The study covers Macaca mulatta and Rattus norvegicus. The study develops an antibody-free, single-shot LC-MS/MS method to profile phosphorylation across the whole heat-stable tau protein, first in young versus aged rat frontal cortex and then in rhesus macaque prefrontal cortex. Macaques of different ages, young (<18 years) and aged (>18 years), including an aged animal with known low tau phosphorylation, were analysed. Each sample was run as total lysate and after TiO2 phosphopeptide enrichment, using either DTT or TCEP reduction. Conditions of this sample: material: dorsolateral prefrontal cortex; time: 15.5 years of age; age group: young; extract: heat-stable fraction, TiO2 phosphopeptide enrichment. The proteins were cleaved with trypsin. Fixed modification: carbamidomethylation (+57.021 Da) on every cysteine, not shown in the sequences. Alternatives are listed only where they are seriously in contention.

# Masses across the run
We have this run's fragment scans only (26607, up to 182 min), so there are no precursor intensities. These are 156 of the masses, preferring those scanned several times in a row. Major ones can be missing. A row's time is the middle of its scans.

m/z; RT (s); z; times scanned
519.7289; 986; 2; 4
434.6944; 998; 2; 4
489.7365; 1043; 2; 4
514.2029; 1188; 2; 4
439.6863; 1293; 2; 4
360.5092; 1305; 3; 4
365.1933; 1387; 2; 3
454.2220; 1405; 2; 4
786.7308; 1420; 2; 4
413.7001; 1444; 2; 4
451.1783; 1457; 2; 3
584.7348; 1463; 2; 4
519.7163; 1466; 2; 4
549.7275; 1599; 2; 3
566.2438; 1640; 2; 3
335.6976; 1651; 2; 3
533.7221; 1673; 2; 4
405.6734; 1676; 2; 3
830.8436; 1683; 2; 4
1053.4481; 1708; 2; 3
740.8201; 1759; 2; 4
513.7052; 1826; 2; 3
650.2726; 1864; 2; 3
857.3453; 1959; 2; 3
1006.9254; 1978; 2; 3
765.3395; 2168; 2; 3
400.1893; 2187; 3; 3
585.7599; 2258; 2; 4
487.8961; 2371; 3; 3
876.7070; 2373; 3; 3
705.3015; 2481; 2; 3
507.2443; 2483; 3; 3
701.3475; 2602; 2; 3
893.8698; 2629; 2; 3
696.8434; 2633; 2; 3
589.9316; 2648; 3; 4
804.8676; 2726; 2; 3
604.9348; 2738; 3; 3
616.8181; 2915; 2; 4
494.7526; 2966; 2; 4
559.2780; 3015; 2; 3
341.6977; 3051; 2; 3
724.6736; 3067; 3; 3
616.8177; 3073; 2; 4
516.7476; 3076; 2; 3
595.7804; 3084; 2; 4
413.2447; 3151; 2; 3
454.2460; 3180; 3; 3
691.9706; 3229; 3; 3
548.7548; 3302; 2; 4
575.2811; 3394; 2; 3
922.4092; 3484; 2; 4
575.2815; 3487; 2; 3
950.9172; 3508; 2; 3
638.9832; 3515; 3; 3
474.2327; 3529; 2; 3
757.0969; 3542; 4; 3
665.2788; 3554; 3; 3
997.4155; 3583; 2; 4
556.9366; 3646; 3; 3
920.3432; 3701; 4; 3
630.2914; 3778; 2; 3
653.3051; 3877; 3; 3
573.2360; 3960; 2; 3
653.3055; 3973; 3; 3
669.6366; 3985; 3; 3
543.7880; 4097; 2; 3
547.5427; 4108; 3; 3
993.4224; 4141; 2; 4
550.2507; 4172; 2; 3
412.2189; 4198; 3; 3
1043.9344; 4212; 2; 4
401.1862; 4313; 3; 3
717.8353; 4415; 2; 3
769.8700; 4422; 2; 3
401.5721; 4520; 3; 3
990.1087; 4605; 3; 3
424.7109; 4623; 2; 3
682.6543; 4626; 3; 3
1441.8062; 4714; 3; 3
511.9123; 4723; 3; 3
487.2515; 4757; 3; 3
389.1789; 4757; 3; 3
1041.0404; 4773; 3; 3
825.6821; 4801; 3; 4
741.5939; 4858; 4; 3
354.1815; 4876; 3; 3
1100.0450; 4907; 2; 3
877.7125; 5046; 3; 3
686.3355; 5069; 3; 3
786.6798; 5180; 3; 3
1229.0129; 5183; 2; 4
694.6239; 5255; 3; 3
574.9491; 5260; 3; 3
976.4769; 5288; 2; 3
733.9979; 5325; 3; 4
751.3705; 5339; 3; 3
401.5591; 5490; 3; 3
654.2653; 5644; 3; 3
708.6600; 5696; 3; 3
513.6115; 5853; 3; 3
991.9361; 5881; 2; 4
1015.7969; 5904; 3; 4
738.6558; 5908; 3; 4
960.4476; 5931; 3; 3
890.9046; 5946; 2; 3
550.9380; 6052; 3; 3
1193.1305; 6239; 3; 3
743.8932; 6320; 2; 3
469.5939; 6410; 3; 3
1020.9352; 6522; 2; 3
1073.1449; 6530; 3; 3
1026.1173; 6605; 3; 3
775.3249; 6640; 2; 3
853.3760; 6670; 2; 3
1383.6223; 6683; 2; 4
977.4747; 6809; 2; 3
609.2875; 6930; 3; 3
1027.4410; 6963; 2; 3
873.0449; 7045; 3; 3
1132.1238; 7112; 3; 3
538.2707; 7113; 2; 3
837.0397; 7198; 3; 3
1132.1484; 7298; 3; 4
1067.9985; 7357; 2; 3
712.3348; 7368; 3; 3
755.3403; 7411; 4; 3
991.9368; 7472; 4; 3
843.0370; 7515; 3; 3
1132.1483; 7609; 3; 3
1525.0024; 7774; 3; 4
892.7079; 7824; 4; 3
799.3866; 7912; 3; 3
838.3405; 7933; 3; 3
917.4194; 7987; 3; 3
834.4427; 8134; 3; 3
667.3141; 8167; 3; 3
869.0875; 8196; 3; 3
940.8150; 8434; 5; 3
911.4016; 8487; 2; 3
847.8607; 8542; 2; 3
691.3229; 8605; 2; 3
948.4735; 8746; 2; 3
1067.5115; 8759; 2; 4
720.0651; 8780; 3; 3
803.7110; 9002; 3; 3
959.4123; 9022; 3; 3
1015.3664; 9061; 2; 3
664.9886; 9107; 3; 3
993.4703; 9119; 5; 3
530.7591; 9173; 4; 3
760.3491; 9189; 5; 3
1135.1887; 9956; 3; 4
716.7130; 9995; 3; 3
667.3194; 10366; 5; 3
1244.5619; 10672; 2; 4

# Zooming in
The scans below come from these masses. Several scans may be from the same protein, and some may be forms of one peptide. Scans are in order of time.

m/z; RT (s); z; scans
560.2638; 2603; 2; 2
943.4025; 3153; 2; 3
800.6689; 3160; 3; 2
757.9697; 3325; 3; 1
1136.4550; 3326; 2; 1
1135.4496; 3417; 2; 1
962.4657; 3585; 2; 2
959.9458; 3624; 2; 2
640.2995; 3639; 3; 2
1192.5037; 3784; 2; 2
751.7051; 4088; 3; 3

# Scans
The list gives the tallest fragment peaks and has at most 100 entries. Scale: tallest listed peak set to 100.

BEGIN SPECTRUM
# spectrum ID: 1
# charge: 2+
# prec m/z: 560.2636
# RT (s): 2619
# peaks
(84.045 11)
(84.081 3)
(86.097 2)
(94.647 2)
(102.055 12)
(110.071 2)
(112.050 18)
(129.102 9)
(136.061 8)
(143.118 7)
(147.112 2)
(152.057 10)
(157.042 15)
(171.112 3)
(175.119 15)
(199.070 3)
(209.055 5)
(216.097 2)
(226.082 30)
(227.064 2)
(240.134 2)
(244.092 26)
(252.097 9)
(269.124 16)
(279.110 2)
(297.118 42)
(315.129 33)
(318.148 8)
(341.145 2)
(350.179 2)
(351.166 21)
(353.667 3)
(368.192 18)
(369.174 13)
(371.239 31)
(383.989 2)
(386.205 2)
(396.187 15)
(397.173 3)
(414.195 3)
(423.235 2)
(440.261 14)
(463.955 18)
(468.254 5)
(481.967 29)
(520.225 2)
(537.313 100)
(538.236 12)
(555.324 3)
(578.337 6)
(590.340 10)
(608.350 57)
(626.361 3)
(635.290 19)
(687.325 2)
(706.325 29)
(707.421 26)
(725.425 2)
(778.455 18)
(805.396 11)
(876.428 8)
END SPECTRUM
Peptide call: ENAVAPS[Phospho]PVR [very strong, 99%]
From: Paralemmin-1 (PALM, A0A1D5QN16)
Identified fragments: 537.313 (y5-H3PO4), 608.350 (y6-H3PO4), 297.118 (b3-H2O), 315.129 (b3), 371.239 (y3), 226.082 (b2-H2O), 706.325 (y6), 707.421 (y7-H3PO4), 244.092 (b2), 635.290 (y5), 778.455 (y8-H3PO4), 175.119 (y1), 396.187 (b4-H2O), 440.261 (y4-H3PO4), 538.236 (y4), 102.055 (a1), 84.045 (imm E-H2O), 805.396 (y7), 318.148 (y5++), 876.428 (y8), 143.118 (internal-AV-CO), 171.112 (internal-AV), 414.195 (b4), 353.667 (y6++), 397.173 (b4-NH3), 216.097 (a2), 386.205 (a4), 227.064 (b2-NH3), 520.225 (y4-H2O)

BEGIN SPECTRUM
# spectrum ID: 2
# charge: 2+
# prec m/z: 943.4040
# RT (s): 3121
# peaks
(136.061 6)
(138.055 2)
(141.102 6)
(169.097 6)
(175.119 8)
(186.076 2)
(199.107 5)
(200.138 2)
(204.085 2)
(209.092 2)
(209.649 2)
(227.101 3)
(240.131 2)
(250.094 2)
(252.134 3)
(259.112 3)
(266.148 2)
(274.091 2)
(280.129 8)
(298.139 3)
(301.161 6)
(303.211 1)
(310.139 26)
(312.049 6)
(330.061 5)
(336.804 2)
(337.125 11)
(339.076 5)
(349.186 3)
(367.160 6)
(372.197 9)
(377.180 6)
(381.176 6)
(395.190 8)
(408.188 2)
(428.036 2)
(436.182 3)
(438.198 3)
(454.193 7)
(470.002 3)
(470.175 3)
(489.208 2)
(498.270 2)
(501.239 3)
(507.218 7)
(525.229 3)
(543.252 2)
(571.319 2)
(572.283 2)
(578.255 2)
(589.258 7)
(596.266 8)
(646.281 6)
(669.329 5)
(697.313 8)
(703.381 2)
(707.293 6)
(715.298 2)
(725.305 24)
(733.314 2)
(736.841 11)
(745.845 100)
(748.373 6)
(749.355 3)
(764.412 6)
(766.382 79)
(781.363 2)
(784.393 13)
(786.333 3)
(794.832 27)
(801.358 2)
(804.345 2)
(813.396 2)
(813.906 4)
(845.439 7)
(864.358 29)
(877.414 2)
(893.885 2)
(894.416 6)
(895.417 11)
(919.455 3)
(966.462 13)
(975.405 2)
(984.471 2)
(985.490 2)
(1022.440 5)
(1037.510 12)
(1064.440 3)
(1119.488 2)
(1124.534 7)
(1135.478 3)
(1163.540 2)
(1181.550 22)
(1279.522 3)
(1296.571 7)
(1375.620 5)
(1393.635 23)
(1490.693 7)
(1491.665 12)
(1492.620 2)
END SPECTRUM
Peptide call: EPAPPN[Deamidated]GSAAEPPAEAGS[Phospho]R [strong, 90%]
From: Paralemmin-1 (PALM, A0A1D5QN16)
Identified fragments: 745.845 (y16-H3PO4++), 766.382 (y8-H3PO4), 864.358 (y8), 794.832 (y16++), 310.139 (internal-PPN[Deamidated]), 1393.635 (y15-H3PO4), 1181.550 (y13-H3PO4), 966.462 (y10-H3PO4), 1037.510 (y11-H3PO4), 895.417 (y9-H3PO4), 372.197 (y4-H3PO4), 697.313 (y15-H3PO4++), 175.119 (y1), 280.129 (b3-H2O), 395.190 (b4), 1124.534 (y12-H3PO4), 1490.693 (y16-H3PO4), 454.193 (internal-PPN[Deamidated]GS), 589.258 (b6-H2O), 1296.571 (y14-H3PO4), 367.160 (internal-PPN[Deamidated]G), 377.180 (b4-H2O), 169.097 (internal-PA), 894.416 (precursor-H3PO4++), 141.102 (internal-PA-CO), 381.176 (internal-APPN[Deamidated]), 646.281 (b7-H2O), 301.161 (y3-H3PO4), 199.107 (a2), 669.329 (y7-H3PO4), 1022.440 (b11), 1135.478 (y11), 501.239 (y5-H3PO4), 525.229 (internal-PPN[Deamidated]GSA), 227.101 (b2), 470.175 (y4), 1064.440 (y10), 1279.522 (y13), 298.139 (b3), 804.345 (b9-H2O), 1119.488 (b12), 733.314 (b8-H2O), 781.363 (y17-H3PO4++), 572.283 (y6-H3PO4), 266.148 (internal-PAP), 209.092 (b2-H2O)

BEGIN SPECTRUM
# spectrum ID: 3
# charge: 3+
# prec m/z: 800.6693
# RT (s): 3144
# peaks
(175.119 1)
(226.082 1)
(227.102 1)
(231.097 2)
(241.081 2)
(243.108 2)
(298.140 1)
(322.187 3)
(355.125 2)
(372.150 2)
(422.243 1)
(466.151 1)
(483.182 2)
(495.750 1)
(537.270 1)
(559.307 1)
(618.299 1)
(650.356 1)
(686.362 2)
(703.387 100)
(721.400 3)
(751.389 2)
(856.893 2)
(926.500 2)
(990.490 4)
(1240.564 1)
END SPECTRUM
Peptide call: EENQAGPEATTS[Phospho]DPQDLDM[Oxidation]KK [very weak, 30%]; or EENQAGPEATT[Phospho]SDPQDLDM[Oxidation]KK [very weak, 15%]; or EENQAGPEAT[Phospho]TSDPQDLDM[Oxidation]KK [very weak, 15%]; or none of these [weak, 40%]
Positional isomers that this scan does not fully resolve.
From: Paralemmin-1 (PALM, A0A1D5QN16), if the peptide is right
Identified fragments under the best match: 990.490 (y8), 355.125 (b3-H2O), 483.182 (b4-H2O), 241.081 (b2-H2O), 926.500 (y8-CH4SO), 231.097 (a2), 422.243 (y3), 495.750 (y8++), 650.356 (y5), 537.270 (y4)

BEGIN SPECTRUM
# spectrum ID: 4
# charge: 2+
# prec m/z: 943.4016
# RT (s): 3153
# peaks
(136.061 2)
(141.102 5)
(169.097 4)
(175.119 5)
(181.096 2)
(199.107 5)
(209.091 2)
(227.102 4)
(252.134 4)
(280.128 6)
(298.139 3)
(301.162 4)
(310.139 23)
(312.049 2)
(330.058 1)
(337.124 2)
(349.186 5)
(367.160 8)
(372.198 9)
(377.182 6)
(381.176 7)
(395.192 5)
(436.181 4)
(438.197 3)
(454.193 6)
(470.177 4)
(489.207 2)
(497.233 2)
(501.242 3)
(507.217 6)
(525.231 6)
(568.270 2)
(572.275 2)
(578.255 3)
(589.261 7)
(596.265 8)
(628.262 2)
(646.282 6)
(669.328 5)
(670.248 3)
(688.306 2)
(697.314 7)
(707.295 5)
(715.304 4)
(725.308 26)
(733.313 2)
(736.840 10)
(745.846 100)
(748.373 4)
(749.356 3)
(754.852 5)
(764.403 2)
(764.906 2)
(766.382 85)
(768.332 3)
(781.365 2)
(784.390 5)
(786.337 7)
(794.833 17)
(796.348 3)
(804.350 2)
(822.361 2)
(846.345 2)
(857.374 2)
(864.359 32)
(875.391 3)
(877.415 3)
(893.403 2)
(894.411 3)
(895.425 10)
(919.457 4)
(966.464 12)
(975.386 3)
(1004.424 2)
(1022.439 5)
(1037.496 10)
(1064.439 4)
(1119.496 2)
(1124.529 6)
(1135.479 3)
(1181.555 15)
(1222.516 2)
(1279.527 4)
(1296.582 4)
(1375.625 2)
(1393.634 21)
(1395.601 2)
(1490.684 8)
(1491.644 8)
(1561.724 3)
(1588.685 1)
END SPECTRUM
Same precursor as scan 2. Recurring here: scan 2's b12, y1, y4, y8, y10, y11, y13 and y16++.
Peptide call: EPAPPN[Deamidated]GSAAEPPAEAGS[Phospho]R [strong, 90%]
From: Paralemmin-1 (PALM, A0A1D5QN16)
Identified fragments: 745.846 (y16-H3PO4++), 766.382 (y8-H3PO4), 864.359 (y8), 310.139 (internal-PPN[Deamidated]), 1393.634 (y15-H3PO4), 794.833 (y16++), 1181.555 (y13-H3PO4), 966.464 (y10-H3PO4), 895.425 (y9-H3PO4), 1037.496 (y11-H3PO4), 372.198 (y4-H3PO4), 367.160 (internal-PPN[Deamidated]G), 1490.684 (y16-H3PO4), 381.176 (internal-APPN[Deamidated]), 589.261 (b6-H2O), 697.314 (y15-H3PO4++), 454.193 (internal-PPN[Deamidated]GS), 525.231 (internal-PPN[Deamidated]GSA), 1124.529 (y12-H3PO4), 377.182 (b4-H2O), 646.282 (b7-H2O), 280.128 (b3-H2O), 175.119 (y1), 669.328 (y7-H3PO4), 395.192 (b4), 199.107 (a2), 1022.439 (b11), 141.102 (internal-PA-CO), 301.162 (y3-H3PO4), 1296.582 (y14-H3PO4), 1279.527 (y13), 470.177 (y4), 169.097 (internal-PA), 227.102 (b2), 1064.439 (y10), 501.242 (y5-H3PO4), 1561.724 (y17-H3PO4), 894.411 (precursor-H3PO4++), 1135.479 (y11), 975.386 (y9-H2O), 670.248 (y6), 298.139 (b3), 875.391 (b10-H2O), 733.313 (b8-H2O), 209.091 (b2-H2O), 846.345 (y8-H2O), 1119.496 (b12), 822.361 (b9), 572.275 (y6-H3PO4), 1222.516 (y12), 781.365 (y17-H3PO4++), 893.403 (b10), 1004.424 (b11-H2O), 804.350 (b9-H2O)

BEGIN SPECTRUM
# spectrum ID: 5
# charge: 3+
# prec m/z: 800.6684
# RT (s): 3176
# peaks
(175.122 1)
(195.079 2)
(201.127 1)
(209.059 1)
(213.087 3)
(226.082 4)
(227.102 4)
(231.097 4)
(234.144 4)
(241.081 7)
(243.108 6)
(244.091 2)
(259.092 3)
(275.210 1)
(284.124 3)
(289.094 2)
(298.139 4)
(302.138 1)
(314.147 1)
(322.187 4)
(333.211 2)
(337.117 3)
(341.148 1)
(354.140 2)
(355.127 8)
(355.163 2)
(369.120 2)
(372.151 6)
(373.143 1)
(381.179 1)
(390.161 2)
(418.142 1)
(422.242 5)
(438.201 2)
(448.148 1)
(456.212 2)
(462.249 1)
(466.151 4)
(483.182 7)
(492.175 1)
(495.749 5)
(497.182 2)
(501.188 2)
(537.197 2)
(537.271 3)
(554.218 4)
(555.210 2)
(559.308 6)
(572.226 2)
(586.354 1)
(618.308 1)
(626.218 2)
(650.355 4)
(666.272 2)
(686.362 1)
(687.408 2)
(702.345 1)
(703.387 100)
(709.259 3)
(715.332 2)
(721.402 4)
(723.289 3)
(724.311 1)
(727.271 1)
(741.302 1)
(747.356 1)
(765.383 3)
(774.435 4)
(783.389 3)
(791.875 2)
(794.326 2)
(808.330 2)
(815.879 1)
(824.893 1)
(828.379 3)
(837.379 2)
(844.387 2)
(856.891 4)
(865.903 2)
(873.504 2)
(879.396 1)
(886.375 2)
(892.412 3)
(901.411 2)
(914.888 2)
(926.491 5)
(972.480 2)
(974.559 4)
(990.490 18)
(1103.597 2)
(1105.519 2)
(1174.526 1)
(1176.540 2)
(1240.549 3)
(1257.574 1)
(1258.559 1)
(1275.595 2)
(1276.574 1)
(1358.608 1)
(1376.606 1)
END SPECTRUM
Peptide call: EENQAGPEATTS[Phospho]DPQDLDM[Oxidation]KK [weak, 60%]; or EENQAGPEATT[Phospho]SDPQDLDM[Oxidation]KK [very weak, 20%]; or EENQAGPEAT[Phospho]TSDPQDLDM[Oxidation]KK [very weak, 15%]
Positional isomers that this scan does not fully resolve.
From: Paralemmin-1 (PALM, A0A1D5QN16)
Identified fragments under the best match: 990.490 (y8), 355.127 (b3-H2O), 483.182 (b4-H2O), 241.081 (b2-H2O), 372.151 (internal-ENQ), 422.242 (y3), 495.749 (y8++), 926.491 (y8-CH4SO), 231.097 (a2), 298.139 (internal-PEA), 650.355 (y5), 554.218 (b5-H2O), 259.092 (b2), 765.383 (y6), 537.271 (y4), 284.124 (internal-GPE), 355.163 (internal-AGPE), 1275.595 (y11-H3PO4), 972.480 (y8-H2O), 914.888 (y16++), 572.226 (b5), 837.379 (y15-H3PO4++), 865.903 (y16-H3PO4++), 501.188 (b4), 555.210 (b5-NH3), 901.411 (y17-H3PO4++), 1105.519 (y9), 354.140 (internal-ENQ-H2O), 886.375 (y15++), 586.354 (y5-CH4SO), 314.147 (internal-NQA), 341.148 (internal-DPQ), 275.210 (y2), 1174.526 (y10-H3PO4)

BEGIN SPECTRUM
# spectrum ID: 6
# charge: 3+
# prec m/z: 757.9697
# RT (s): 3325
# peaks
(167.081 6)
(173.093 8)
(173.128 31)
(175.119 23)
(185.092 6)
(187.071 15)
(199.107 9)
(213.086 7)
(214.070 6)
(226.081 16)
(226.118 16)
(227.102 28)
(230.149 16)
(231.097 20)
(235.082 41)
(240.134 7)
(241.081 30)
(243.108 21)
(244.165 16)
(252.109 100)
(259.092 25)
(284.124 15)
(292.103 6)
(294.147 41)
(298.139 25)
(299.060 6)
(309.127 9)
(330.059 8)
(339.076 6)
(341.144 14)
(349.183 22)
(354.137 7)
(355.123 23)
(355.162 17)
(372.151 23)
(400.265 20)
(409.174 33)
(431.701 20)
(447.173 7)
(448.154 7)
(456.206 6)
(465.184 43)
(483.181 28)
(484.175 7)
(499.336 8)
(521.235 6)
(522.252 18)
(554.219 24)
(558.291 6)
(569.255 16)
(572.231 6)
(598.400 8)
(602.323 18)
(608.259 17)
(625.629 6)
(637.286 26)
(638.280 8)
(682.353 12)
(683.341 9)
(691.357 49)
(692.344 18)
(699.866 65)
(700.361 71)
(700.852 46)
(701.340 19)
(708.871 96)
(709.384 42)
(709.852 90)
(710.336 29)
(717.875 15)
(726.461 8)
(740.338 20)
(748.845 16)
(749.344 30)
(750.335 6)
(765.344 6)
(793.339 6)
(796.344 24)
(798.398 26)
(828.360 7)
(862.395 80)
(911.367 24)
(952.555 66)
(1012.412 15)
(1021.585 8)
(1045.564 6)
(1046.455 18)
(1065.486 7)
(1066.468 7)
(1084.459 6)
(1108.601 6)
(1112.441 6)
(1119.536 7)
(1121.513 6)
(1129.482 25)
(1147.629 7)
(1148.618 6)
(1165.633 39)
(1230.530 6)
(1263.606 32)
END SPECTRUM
Peptide call: EENQAGPEATTS[Phospho]DPQDLDM[Oxidation]K [moderate, 65%]; or EENQAGPEATT[Phospho]SDPQDLDM[Oxidation]K [very weak, 10%]; or EENQAGPEAT[Phospho]TSDPQDLDM[Oxidation]K [very weak, 10%]
Positional isomers that this scan does not fully resolve.
From: Paralemmin-1 (PALM, A0A1D5QN16)
Identified fragments under the best match: 862.395 (y7), 294.147 (y2), 409.174 (y3), 241.081 (b2-H2O), 483.181 (b4-H2O), 637.286 (y5), 798.398 (y7-CH4SO), 259.092 (b2), 554.219 (b5-H2O), 355.123 (b3-H2O), 431.701 (y7++), 231.097 (a2), 701.340 (y6-CH4SO), 230.149 (y2-CH4SO), 765.344 (y6), 572.231 (b5)

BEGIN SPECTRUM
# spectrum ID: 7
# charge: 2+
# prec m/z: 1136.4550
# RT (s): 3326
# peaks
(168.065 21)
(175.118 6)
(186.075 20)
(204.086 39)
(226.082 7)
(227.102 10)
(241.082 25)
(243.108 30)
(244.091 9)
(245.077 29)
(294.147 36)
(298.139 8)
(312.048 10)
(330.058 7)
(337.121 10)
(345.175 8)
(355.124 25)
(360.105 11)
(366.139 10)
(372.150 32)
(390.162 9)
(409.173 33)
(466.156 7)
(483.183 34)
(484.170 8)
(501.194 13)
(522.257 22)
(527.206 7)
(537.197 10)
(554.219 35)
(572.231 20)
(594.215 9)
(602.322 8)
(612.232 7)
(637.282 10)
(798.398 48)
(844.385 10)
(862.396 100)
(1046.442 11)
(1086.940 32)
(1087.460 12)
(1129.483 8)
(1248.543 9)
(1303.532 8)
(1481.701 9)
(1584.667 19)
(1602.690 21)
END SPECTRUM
Peptide call: EENQAGPEATTS[Phospho]DPQDLDM[Oxidation]K [moderate, 70%]; or EENQAGPEATT[Phospho]SDPQDLDM[Oxidation]K [very weak, 10%]; or EENQAGPEAT[Phospho]TSDPQDLDM[Oxidation]K [very weak, 5%]
Positional isomers that this scan does not fully resolve.
From: Paralemmin-1 (PALM, A0A1D5QN16)
Identified fragments under the best match: 862.396 (y7), 798.398 (y7-CH4SO), 294.147 (y2), 554.219 (b5-H2O), 483.183 (b4-H2O), 409.173 (y3), 372.150 (internal-ENQ), 243.108 (internal-NQ), 241.082 (b2-H2O), 355.124 (b3-H2O), 522.257 (y4), 1602.690 (y15-H3PO4), 572.231 (b5), 501.194 (b4), 1087.460 (precursor-H3PO4++), 1046.442 (y9-H3PO4), 637.282 (y5), 844.385 (y7-H2O), 227.102 (internal-PE), 244.091 (internal-EN), 1248.543 (y11-H3PO4), 298.139 (internal-PEA), 484.170 (b4-NH3), 345.175 (y3-CH4SO), 226.082 (internal-EN-H2O)

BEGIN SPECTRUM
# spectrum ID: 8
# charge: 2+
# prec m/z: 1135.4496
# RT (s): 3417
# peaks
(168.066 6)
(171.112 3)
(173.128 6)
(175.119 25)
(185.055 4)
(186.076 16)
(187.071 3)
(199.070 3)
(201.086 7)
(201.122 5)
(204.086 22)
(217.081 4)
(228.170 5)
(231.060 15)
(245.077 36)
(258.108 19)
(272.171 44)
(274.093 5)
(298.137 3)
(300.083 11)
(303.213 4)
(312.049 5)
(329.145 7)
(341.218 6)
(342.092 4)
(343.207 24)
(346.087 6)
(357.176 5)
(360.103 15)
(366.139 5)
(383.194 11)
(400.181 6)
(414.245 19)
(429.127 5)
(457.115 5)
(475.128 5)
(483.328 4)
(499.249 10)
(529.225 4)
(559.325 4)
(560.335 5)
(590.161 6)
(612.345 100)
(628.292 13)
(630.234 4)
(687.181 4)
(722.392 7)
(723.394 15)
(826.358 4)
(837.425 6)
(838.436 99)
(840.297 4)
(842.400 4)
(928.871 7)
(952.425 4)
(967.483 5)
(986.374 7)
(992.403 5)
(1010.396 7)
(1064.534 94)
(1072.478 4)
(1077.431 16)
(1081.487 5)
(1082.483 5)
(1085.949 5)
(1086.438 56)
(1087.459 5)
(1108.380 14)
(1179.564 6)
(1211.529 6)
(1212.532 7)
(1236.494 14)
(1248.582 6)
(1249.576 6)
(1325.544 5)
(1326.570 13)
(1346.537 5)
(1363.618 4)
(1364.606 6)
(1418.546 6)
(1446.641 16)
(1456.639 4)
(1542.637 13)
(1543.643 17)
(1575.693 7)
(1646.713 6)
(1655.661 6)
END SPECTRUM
Peptide call: VAGEAAET[Phospho]DS[Phospho]DPEPEPTAAPR [very strong, 99%]
From: Biogenesis of lysosome-related organelles complex 1 subunit 3 (BLOC1S3, F6U731)
Identified fragments: 612.345 (y6), 838.436 (y8), 1064.534 (y10), 272.171 (y2), 175.119 (y1), 343.207 (y3), 258.108 (internal-AGE), 414.245 (y4), 1108.380 (b11-H3PO4), 628.292 (b7), 499.249 (b6), 329.145 (internal-AGEA), 201.086 (internal-EA), 1179.564 (y11), 1249.576 (y12-H3PO4 iso1), 1248.582 (y12-H3PO4), 357.176 (b4), 967.483 (y9), 1363.618 (y13-H3PO4), 826.358 (b9-H3PO4), 187.071 (internal-GE), 171.112 (b2)

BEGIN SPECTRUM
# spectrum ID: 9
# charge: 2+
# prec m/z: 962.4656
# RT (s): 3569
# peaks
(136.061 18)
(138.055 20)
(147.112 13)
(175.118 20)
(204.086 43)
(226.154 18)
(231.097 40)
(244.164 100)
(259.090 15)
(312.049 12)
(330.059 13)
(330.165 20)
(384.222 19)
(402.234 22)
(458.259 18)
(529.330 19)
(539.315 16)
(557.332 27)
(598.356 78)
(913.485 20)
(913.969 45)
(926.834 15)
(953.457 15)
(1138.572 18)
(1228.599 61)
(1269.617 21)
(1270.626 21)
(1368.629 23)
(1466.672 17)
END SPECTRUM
Peptide call: KTEVVMNSQQT[Phospho]PVGTPK [moderate, 75%]; or KTEVVMNS[Phospho]QQTPVGTPK [very weak, 15%]
Positional isomers that this scan does not fully resolve.
From: Paralemmin-1 (PALM, A0A1D5QN16)
Identified fragments under the best match: 244.164 (y2), 598.356 (y6), 1228.599 (b11-H3PO4), 231.097 (internal-TE), 557.332 (b5), 402.234 (y4), 1270.626 (y12-H3PO4 iso1), 1269.617 (y12-H3PO4), 913.485 (precursor-H3PO4++), 330.165 (internal-TEV), 384.222 (y4-H2O), 529.330 (a5), 458.259 (b4), 226.154 (y2-H2O), 1138.572 (y11-H3PO4), 1466.672 (y13), 539.315 (b5-H2O), 953.457 (precursor-H2O++), 147.112 (y1)

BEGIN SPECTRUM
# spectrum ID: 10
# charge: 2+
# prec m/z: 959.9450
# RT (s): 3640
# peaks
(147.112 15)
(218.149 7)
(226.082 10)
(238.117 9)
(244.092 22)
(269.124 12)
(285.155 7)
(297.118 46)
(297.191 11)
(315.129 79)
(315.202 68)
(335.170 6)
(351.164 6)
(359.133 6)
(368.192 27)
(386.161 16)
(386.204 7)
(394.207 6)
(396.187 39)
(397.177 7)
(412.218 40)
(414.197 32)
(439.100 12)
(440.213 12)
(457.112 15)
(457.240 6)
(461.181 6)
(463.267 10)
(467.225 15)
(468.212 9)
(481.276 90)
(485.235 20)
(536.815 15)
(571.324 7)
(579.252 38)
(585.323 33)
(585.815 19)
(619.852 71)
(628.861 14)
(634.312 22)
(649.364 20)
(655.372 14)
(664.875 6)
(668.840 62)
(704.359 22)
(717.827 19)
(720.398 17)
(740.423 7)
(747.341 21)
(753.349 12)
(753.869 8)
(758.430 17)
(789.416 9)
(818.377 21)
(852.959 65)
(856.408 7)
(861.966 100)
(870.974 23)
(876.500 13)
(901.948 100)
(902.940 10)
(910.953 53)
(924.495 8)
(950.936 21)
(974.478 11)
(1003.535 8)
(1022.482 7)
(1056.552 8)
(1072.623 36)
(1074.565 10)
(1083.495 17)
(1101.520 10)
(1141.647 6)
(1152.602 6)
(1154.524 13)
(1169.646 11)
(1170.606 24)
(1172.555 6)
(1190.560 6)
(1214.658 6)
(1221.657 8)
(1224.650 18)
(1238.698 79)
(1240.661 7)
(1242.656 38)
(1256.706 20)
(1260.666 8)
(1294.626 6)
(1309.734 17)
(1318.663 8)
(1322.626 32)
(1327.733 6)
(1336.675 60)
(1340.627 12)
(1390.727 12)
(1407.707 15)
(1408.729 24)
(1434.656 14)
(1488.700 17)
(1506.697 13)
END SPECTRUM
Compared with scan 1, the neutral mass is about 799.36 Da heavier. Shared peaks include that scan's b2, b3 and b4. Moved by the same mass, divided by the ion's charge: scan 1's y1 to 974.478 (y9 here), y3 to 1170.606 (y11 here), y5 to 1434.656 (y13 here), y5++ to 717.827 (y13++ here), y6++ to 753.349 (y14++ here).
Peptide call: ENAVAPS[Phospho]PVRAPAPS[Phospho]PAK [very strong, 99%]
From: Paralemmin-1 (PALM, A0A1D5QN16)
Identified fragments: 481.276 (y5-H3PO4), 315.129 (b3), 315.202 (y3), 668.840 (y13-H3PO4++), 1336.675 (y13-H3PO4), 910.953 (precursor-H3PO4++), 297.118 (b3-H2O), 396.187 (b4-H2O), 579.252 (y5), 1242.656 (b13-H3PO4), 1072.623 (y11-H3PO4), 1322.626 (b13-H2O), 414.197 (b4), 1170.606 (y11), 704.359 (y14-H3PO4++), 244.092 (b2), 950.936 (precursor-H2O++), 747.341 (y7), 818.377 (y8), 649.364 (y7-H3PO4), 485.235 (b5), 717.827 (y13++), 1083.495 (b10-H2O), 720.398 (y8-H3PO4), 467.225 (b5-H2O), 147.112 (y1), 536.815 (y11-H3PO4++), 1407.707 (y14-H3PO4), 1434.656 (y13), 876.500 (y9-H3PO4), 1154.524 (b11-H2O), 1506.697 (b15-H3PO4), 753.349 (y14++), 1340.627 (b13), 297.191 (y3-H2O), 974.478 (y9), 226.082 (b2-H2O), 1074.565 (b11-H3PO4), 468.212 (b5-NH3), 789.416 (y16-H3PO4++), 1003.535 (b10-H3PO4), 218.149 (y2), 285.155 (internal-NAV), 386.204 (a4), 1172.555 (b11), 461.181 (internal-PS[Phospho]PV), 1152.602 (y11-H2O), 457.240 (a5)

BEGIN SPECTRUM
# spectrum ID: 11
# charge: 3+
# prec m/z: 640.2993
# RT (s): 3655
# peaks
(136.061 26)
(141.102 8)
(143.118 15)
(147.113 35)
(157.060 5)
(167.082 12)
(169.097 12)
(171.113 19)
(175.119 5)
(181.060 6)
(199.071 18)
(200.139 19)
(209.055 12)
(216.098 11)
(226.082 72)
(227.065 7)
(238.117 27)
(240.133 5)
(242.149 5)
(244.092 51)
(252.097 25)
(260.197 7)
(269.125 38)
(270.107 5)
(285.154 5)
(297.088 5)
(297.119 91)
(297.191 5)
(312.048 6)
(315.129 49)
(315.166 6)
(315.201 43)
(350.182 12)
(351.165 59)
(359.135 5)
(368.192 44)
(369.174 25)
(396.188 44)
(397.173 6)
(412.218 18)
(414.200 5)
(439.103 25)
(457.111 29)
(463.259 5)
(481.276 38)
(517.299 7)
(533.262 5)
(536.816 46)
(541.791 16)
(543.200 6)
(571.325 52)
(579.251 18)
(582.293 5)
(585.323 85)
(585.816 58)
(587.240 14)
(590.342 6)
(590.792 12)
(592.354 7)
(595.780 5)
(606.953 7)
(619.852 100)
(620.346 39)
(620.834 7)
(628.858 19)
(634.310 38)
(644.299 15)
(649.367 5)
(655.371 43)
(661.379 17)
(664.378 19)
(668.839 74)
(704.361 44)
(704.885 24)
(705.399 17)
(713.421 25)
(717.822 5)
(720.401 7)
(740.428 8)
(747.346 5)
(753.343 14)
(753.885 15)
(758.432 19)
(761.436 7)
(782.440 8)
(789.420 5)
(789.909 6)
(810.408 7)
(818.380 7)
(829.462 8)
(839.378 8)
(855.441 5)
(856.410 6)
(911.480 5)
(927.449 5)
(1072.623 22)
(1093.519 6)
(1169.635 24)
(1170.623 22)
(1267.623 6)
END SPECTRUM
Same neutral mass as scan 10, in a different charge state and at about the same time. Recurring here: that scan's y1, y3, y5, y7, y8, y11, y13++ and y14++.
Peptide call: ENAVAPS[Phospho]PVRAPAPS[Phospho]PAK [very strong, 99%]
From: Paralemmin-1 (PALM, A0A1D5QN16)
Identified fragments: 297.119 (b3-H2O), 668.839 (y13-H3PO4++), 226.082 (b2-H2O), 585.816 (y11++), 244.092 (b2), 315.129 (b3), 536.816 (y11-H3PO4++), 704.361 (y14-H3PO4++), 396.188 (b4-H2O), 315.201 (y3), 481.276 (y5-H3PO4), 147.113 (y1), 1170.623 (y11), 1072.623 (y11-H3PO4), 200.139 (y2-H2O), 579.251 (y5), 753.885 (y15-H3PO4++), 753.343 (y14++), 216.098 (a2), 720.401 (y8-H3PO4), 818.380 (y8), 227.065 (b2-NH3), 592.354 (internal-PVRAPA), 397.173 (b4-NH3), 649.367 (y7-H3PO4), 582.293 (b6), 747.346 (y7), 297.191 (y3-H2O), 414.200 (b4), 240.133 (internal-APA), 285.154 (internal-NAV), 717.822 (y13++), 789.420 (y16-H3PO4++), 242.149 (internal-AVA)

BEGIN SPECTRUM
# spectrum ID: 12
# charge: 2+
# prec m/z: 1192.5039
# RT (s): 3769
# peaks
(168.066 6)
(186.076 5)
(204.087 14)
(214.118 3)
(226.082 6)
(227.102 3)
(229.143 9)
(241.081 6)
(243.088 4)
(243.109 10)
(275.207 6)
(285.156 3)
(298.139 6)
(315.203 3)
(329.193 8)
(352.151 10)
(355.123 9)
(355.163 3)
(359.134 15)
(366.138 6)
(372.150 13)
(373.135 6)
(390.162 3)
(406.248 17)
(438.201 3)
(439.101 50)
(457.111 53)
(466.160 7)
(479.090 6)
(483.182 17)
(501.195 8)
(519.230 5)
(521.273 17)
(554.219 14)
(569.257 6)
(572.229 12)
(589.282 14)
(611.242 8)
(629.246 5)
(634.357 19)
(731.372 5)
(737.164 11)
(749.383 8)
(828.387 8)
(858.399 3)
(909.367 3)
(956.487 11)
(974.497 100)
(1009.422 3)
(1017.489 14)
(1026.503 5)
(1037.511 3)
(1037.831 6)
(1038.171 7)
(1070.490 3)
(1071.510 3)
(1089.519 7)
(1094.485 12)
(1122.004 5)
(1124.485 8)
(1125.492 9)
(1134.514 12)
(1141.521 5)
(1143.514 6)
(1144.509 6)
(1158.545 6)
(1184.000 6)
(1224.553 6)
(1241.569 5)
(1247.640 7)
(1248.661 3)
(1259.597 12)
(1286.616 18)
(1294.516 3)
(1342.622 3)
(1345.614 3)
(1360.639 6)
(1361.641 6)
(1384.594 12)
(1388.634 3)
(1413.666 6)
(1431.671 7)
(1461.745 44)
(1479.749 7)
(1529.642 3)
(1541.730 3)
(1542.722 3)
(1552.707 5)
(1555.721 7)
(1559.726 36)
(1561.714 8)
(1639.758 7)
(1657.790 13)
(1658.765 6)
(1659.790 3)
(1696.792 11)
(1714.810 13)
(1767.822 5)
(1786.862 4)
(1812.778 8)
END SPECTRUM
Peptide call: EENQAGPEATTS[Phospho]DPQDLDMKK [strong, 90%]; or EENQAGPEATT[Phospho]SDPQDLDMKK [very weak, 5%]
Positional isomers that this scan does not fully resolve.
From: Paralemmin-1 (PALM, A0A1D5QN16)
Identified fragments under the best match: 974.497 (y8), 634.357 (y5), 406.248 (y3), 483.182 (b4-H2O), 521.273 (y4), 554.219 (b5-H2O), 372.150 (internal-ENQ), 572.229 (b5), 1259.597 (y11-H3PO4), 956.487 (y8-H2O), 355.123 (b3-H2O), 501.195 (b4), 1812.778 (y16), 611.242 (b6-H2O), 749.383 (y6), 1089.519 (y9), 1431.671 (y13-H3PO4), 1361.641 (y12-H3PO4 iso1), 1158.545 (y10-H3PO4), 298.139 (internal-PEA), 275.207 (y2), 569.257 (internal-PQDLD), 1360.639 (y12-H3PO4), 241.081 (b2-H2O), 373.135 (b3), 1143.514 (precursor-H3PO4++), 731.372 (y6-H2O), 629.246 (b6), 1529.642 (y13), 1071.510 (y9-H2O), 1009.422 (b10-H2O), 355.163 (internal-AGPE)

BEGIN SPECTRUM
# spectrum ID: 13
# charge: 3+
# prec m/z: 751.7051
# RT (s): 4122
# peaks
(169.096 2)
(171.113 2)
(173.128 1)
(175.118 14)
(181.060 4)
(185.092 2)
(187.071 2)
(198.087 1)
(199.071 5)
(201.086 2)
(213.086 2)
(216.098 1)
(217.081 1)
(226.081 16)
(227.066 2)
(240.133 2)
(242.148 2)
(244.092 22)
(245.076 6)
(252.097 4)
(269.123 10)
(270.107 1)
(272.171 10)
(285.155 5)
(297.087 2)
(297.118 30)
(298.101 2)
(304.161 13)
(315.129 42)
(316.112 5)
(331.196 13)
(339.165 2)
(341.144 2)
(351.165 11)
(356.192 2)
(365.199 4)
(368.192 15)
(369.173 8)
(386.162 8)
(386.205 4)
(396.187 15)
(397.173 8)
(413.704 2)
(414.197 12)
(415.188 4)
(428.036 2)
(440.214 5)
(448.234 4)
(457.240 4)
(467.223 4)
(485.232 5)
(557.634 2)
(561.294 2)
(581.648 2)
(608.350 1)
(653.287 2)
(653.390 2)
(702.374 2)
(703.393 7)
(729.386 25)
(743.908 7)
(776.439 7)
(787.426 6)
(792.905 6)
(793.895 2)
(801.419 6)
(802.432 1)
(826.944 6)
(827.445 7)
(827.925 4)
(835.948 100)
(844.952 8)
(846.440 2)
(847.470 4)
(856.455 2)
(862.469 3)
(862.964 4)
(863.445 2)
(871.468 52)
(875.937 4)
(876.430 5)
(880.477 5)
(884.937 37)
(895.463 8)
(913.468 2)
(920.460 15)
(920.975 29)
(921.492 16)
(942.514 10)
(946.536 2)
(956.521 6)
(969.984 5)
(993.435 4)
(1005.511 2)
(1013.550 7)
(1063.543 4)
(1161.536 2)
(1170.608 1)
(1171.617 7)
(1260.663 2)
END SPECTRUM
Compared with scan 11, this peptide measures about 334.22 Da heavier. Recurring here: that scan's b2, b3 and b4. Moved by the same mass, divided by the ion's charge: scan 11's y13++ to 884.937 (y16++ here), y14++ to 920.460 (y17++ here).
Peptide call: ENAVAPSPVRAPAPS[Phospho]PAKEER [very strong, 99%]
From: Paralemmin-1 (PALM, A0A1D5QN16)
Identified fragments: 835.948 (y16-H3PO4++), 871.468 (y17-H3PO4++), 315.129 (b3), 884.937 (y16++), 297.118 (b3-H2O), 729.386 (y6), 244.092 (b2), 226.081 (b2-H2O), 920.460 (y17++), 396.187 (b4-H2O), 175.118 (y1), 304.161 (y2), 414.197 (b4), 895.463 (y8-H3PO4), 397.173 (b4-NH3), 1013.550 (y20-H3PO4++), 743.908 (y14-H3PO4++), 1171.617 (b12-H2O), 787.426 (y15-H3PO4++), 956.521 (y19-H3PO4++), 285.155 (internal-NAV), 969.984 (y18++), 485.232 (b5), 876.430 (y16-NH3++), 415.188 (y3-H2O), 457.240 (a5), 448.234 (y8-H3PO4++), 993.435 (y8), 1063.543 (y10-H3PO4), 365.199 (y6++), 467.223 (b5-H2O), 875.937 (y16-H2O++), 386.205 (a4), 227.066 (b2-NH3), 242.148 (internal-AVA), 171.113 (internal-AV), 298.101 (b3-NH3), 185.092 (internal-PS), 1005.511 (y19++), 169.096 (internal-AP), 240.133 (internal-APA), 356.192 (y6-H2O++), 1260.663 (b13), 561.294 (y4), 1161.536 (y10), 216.098 (a2), 608.350 (internal-PSPVRA)

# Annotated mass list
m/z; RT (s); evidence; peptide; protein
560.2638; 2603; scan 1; ENAVAPS[Phospho]PVR; PALM
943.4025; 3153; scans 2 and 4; EPAPPN[Deamidated]GSAAEPPAEAGS[Phospho]R; PALM
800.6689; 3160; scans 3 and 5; EENQAGPEATTS[Phospho]DPQDLDM[Oxidation]KK (site uncertain); PALM
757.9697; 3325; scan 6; EENQAGPEATTS[Phospho]DPQDLDM[Oxidation]K (site uncertain); PALM
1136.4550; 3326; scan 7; EENQAGPEATTS[Phospho]DPQDLDM[Oxidation]K (site uncertain); PALM
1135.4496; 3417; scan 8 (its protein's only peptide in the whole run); VAGEAAET[Phospho]DS[Phospho]DPEPEPTAAPR; BLOC1S3 (rests on one peptide)
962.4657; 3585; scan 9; KTEVVMNSQQT[Phospho]PVGTPK (site uncertain); PALM
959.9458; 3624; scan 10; ENAVAPS[Phospho]PVRAPAPS[Phospho]PAK; PALM
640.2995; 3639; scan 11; ENAVAPS[Phospho]PVRAPAPS[Phospho]PAK; PALM
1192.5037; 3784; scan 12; EENQAGPEATTS[Phospho]DPQDLDMKK (site uncertain); PALM
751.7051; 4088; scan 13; ENAVAPSPVRAPAPS[Phospho]PAKEER; PALM

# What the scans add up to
- Scans 1, 2, 4, 5, 6, 7, 9, 10, 11, 12 and 13: 7 peptides of Paralemmin-1 (PALM, A0A1D5QN16). These scans cover residues 110-147 and 339-378 of its 387 residues. Scan 3 may belong here too.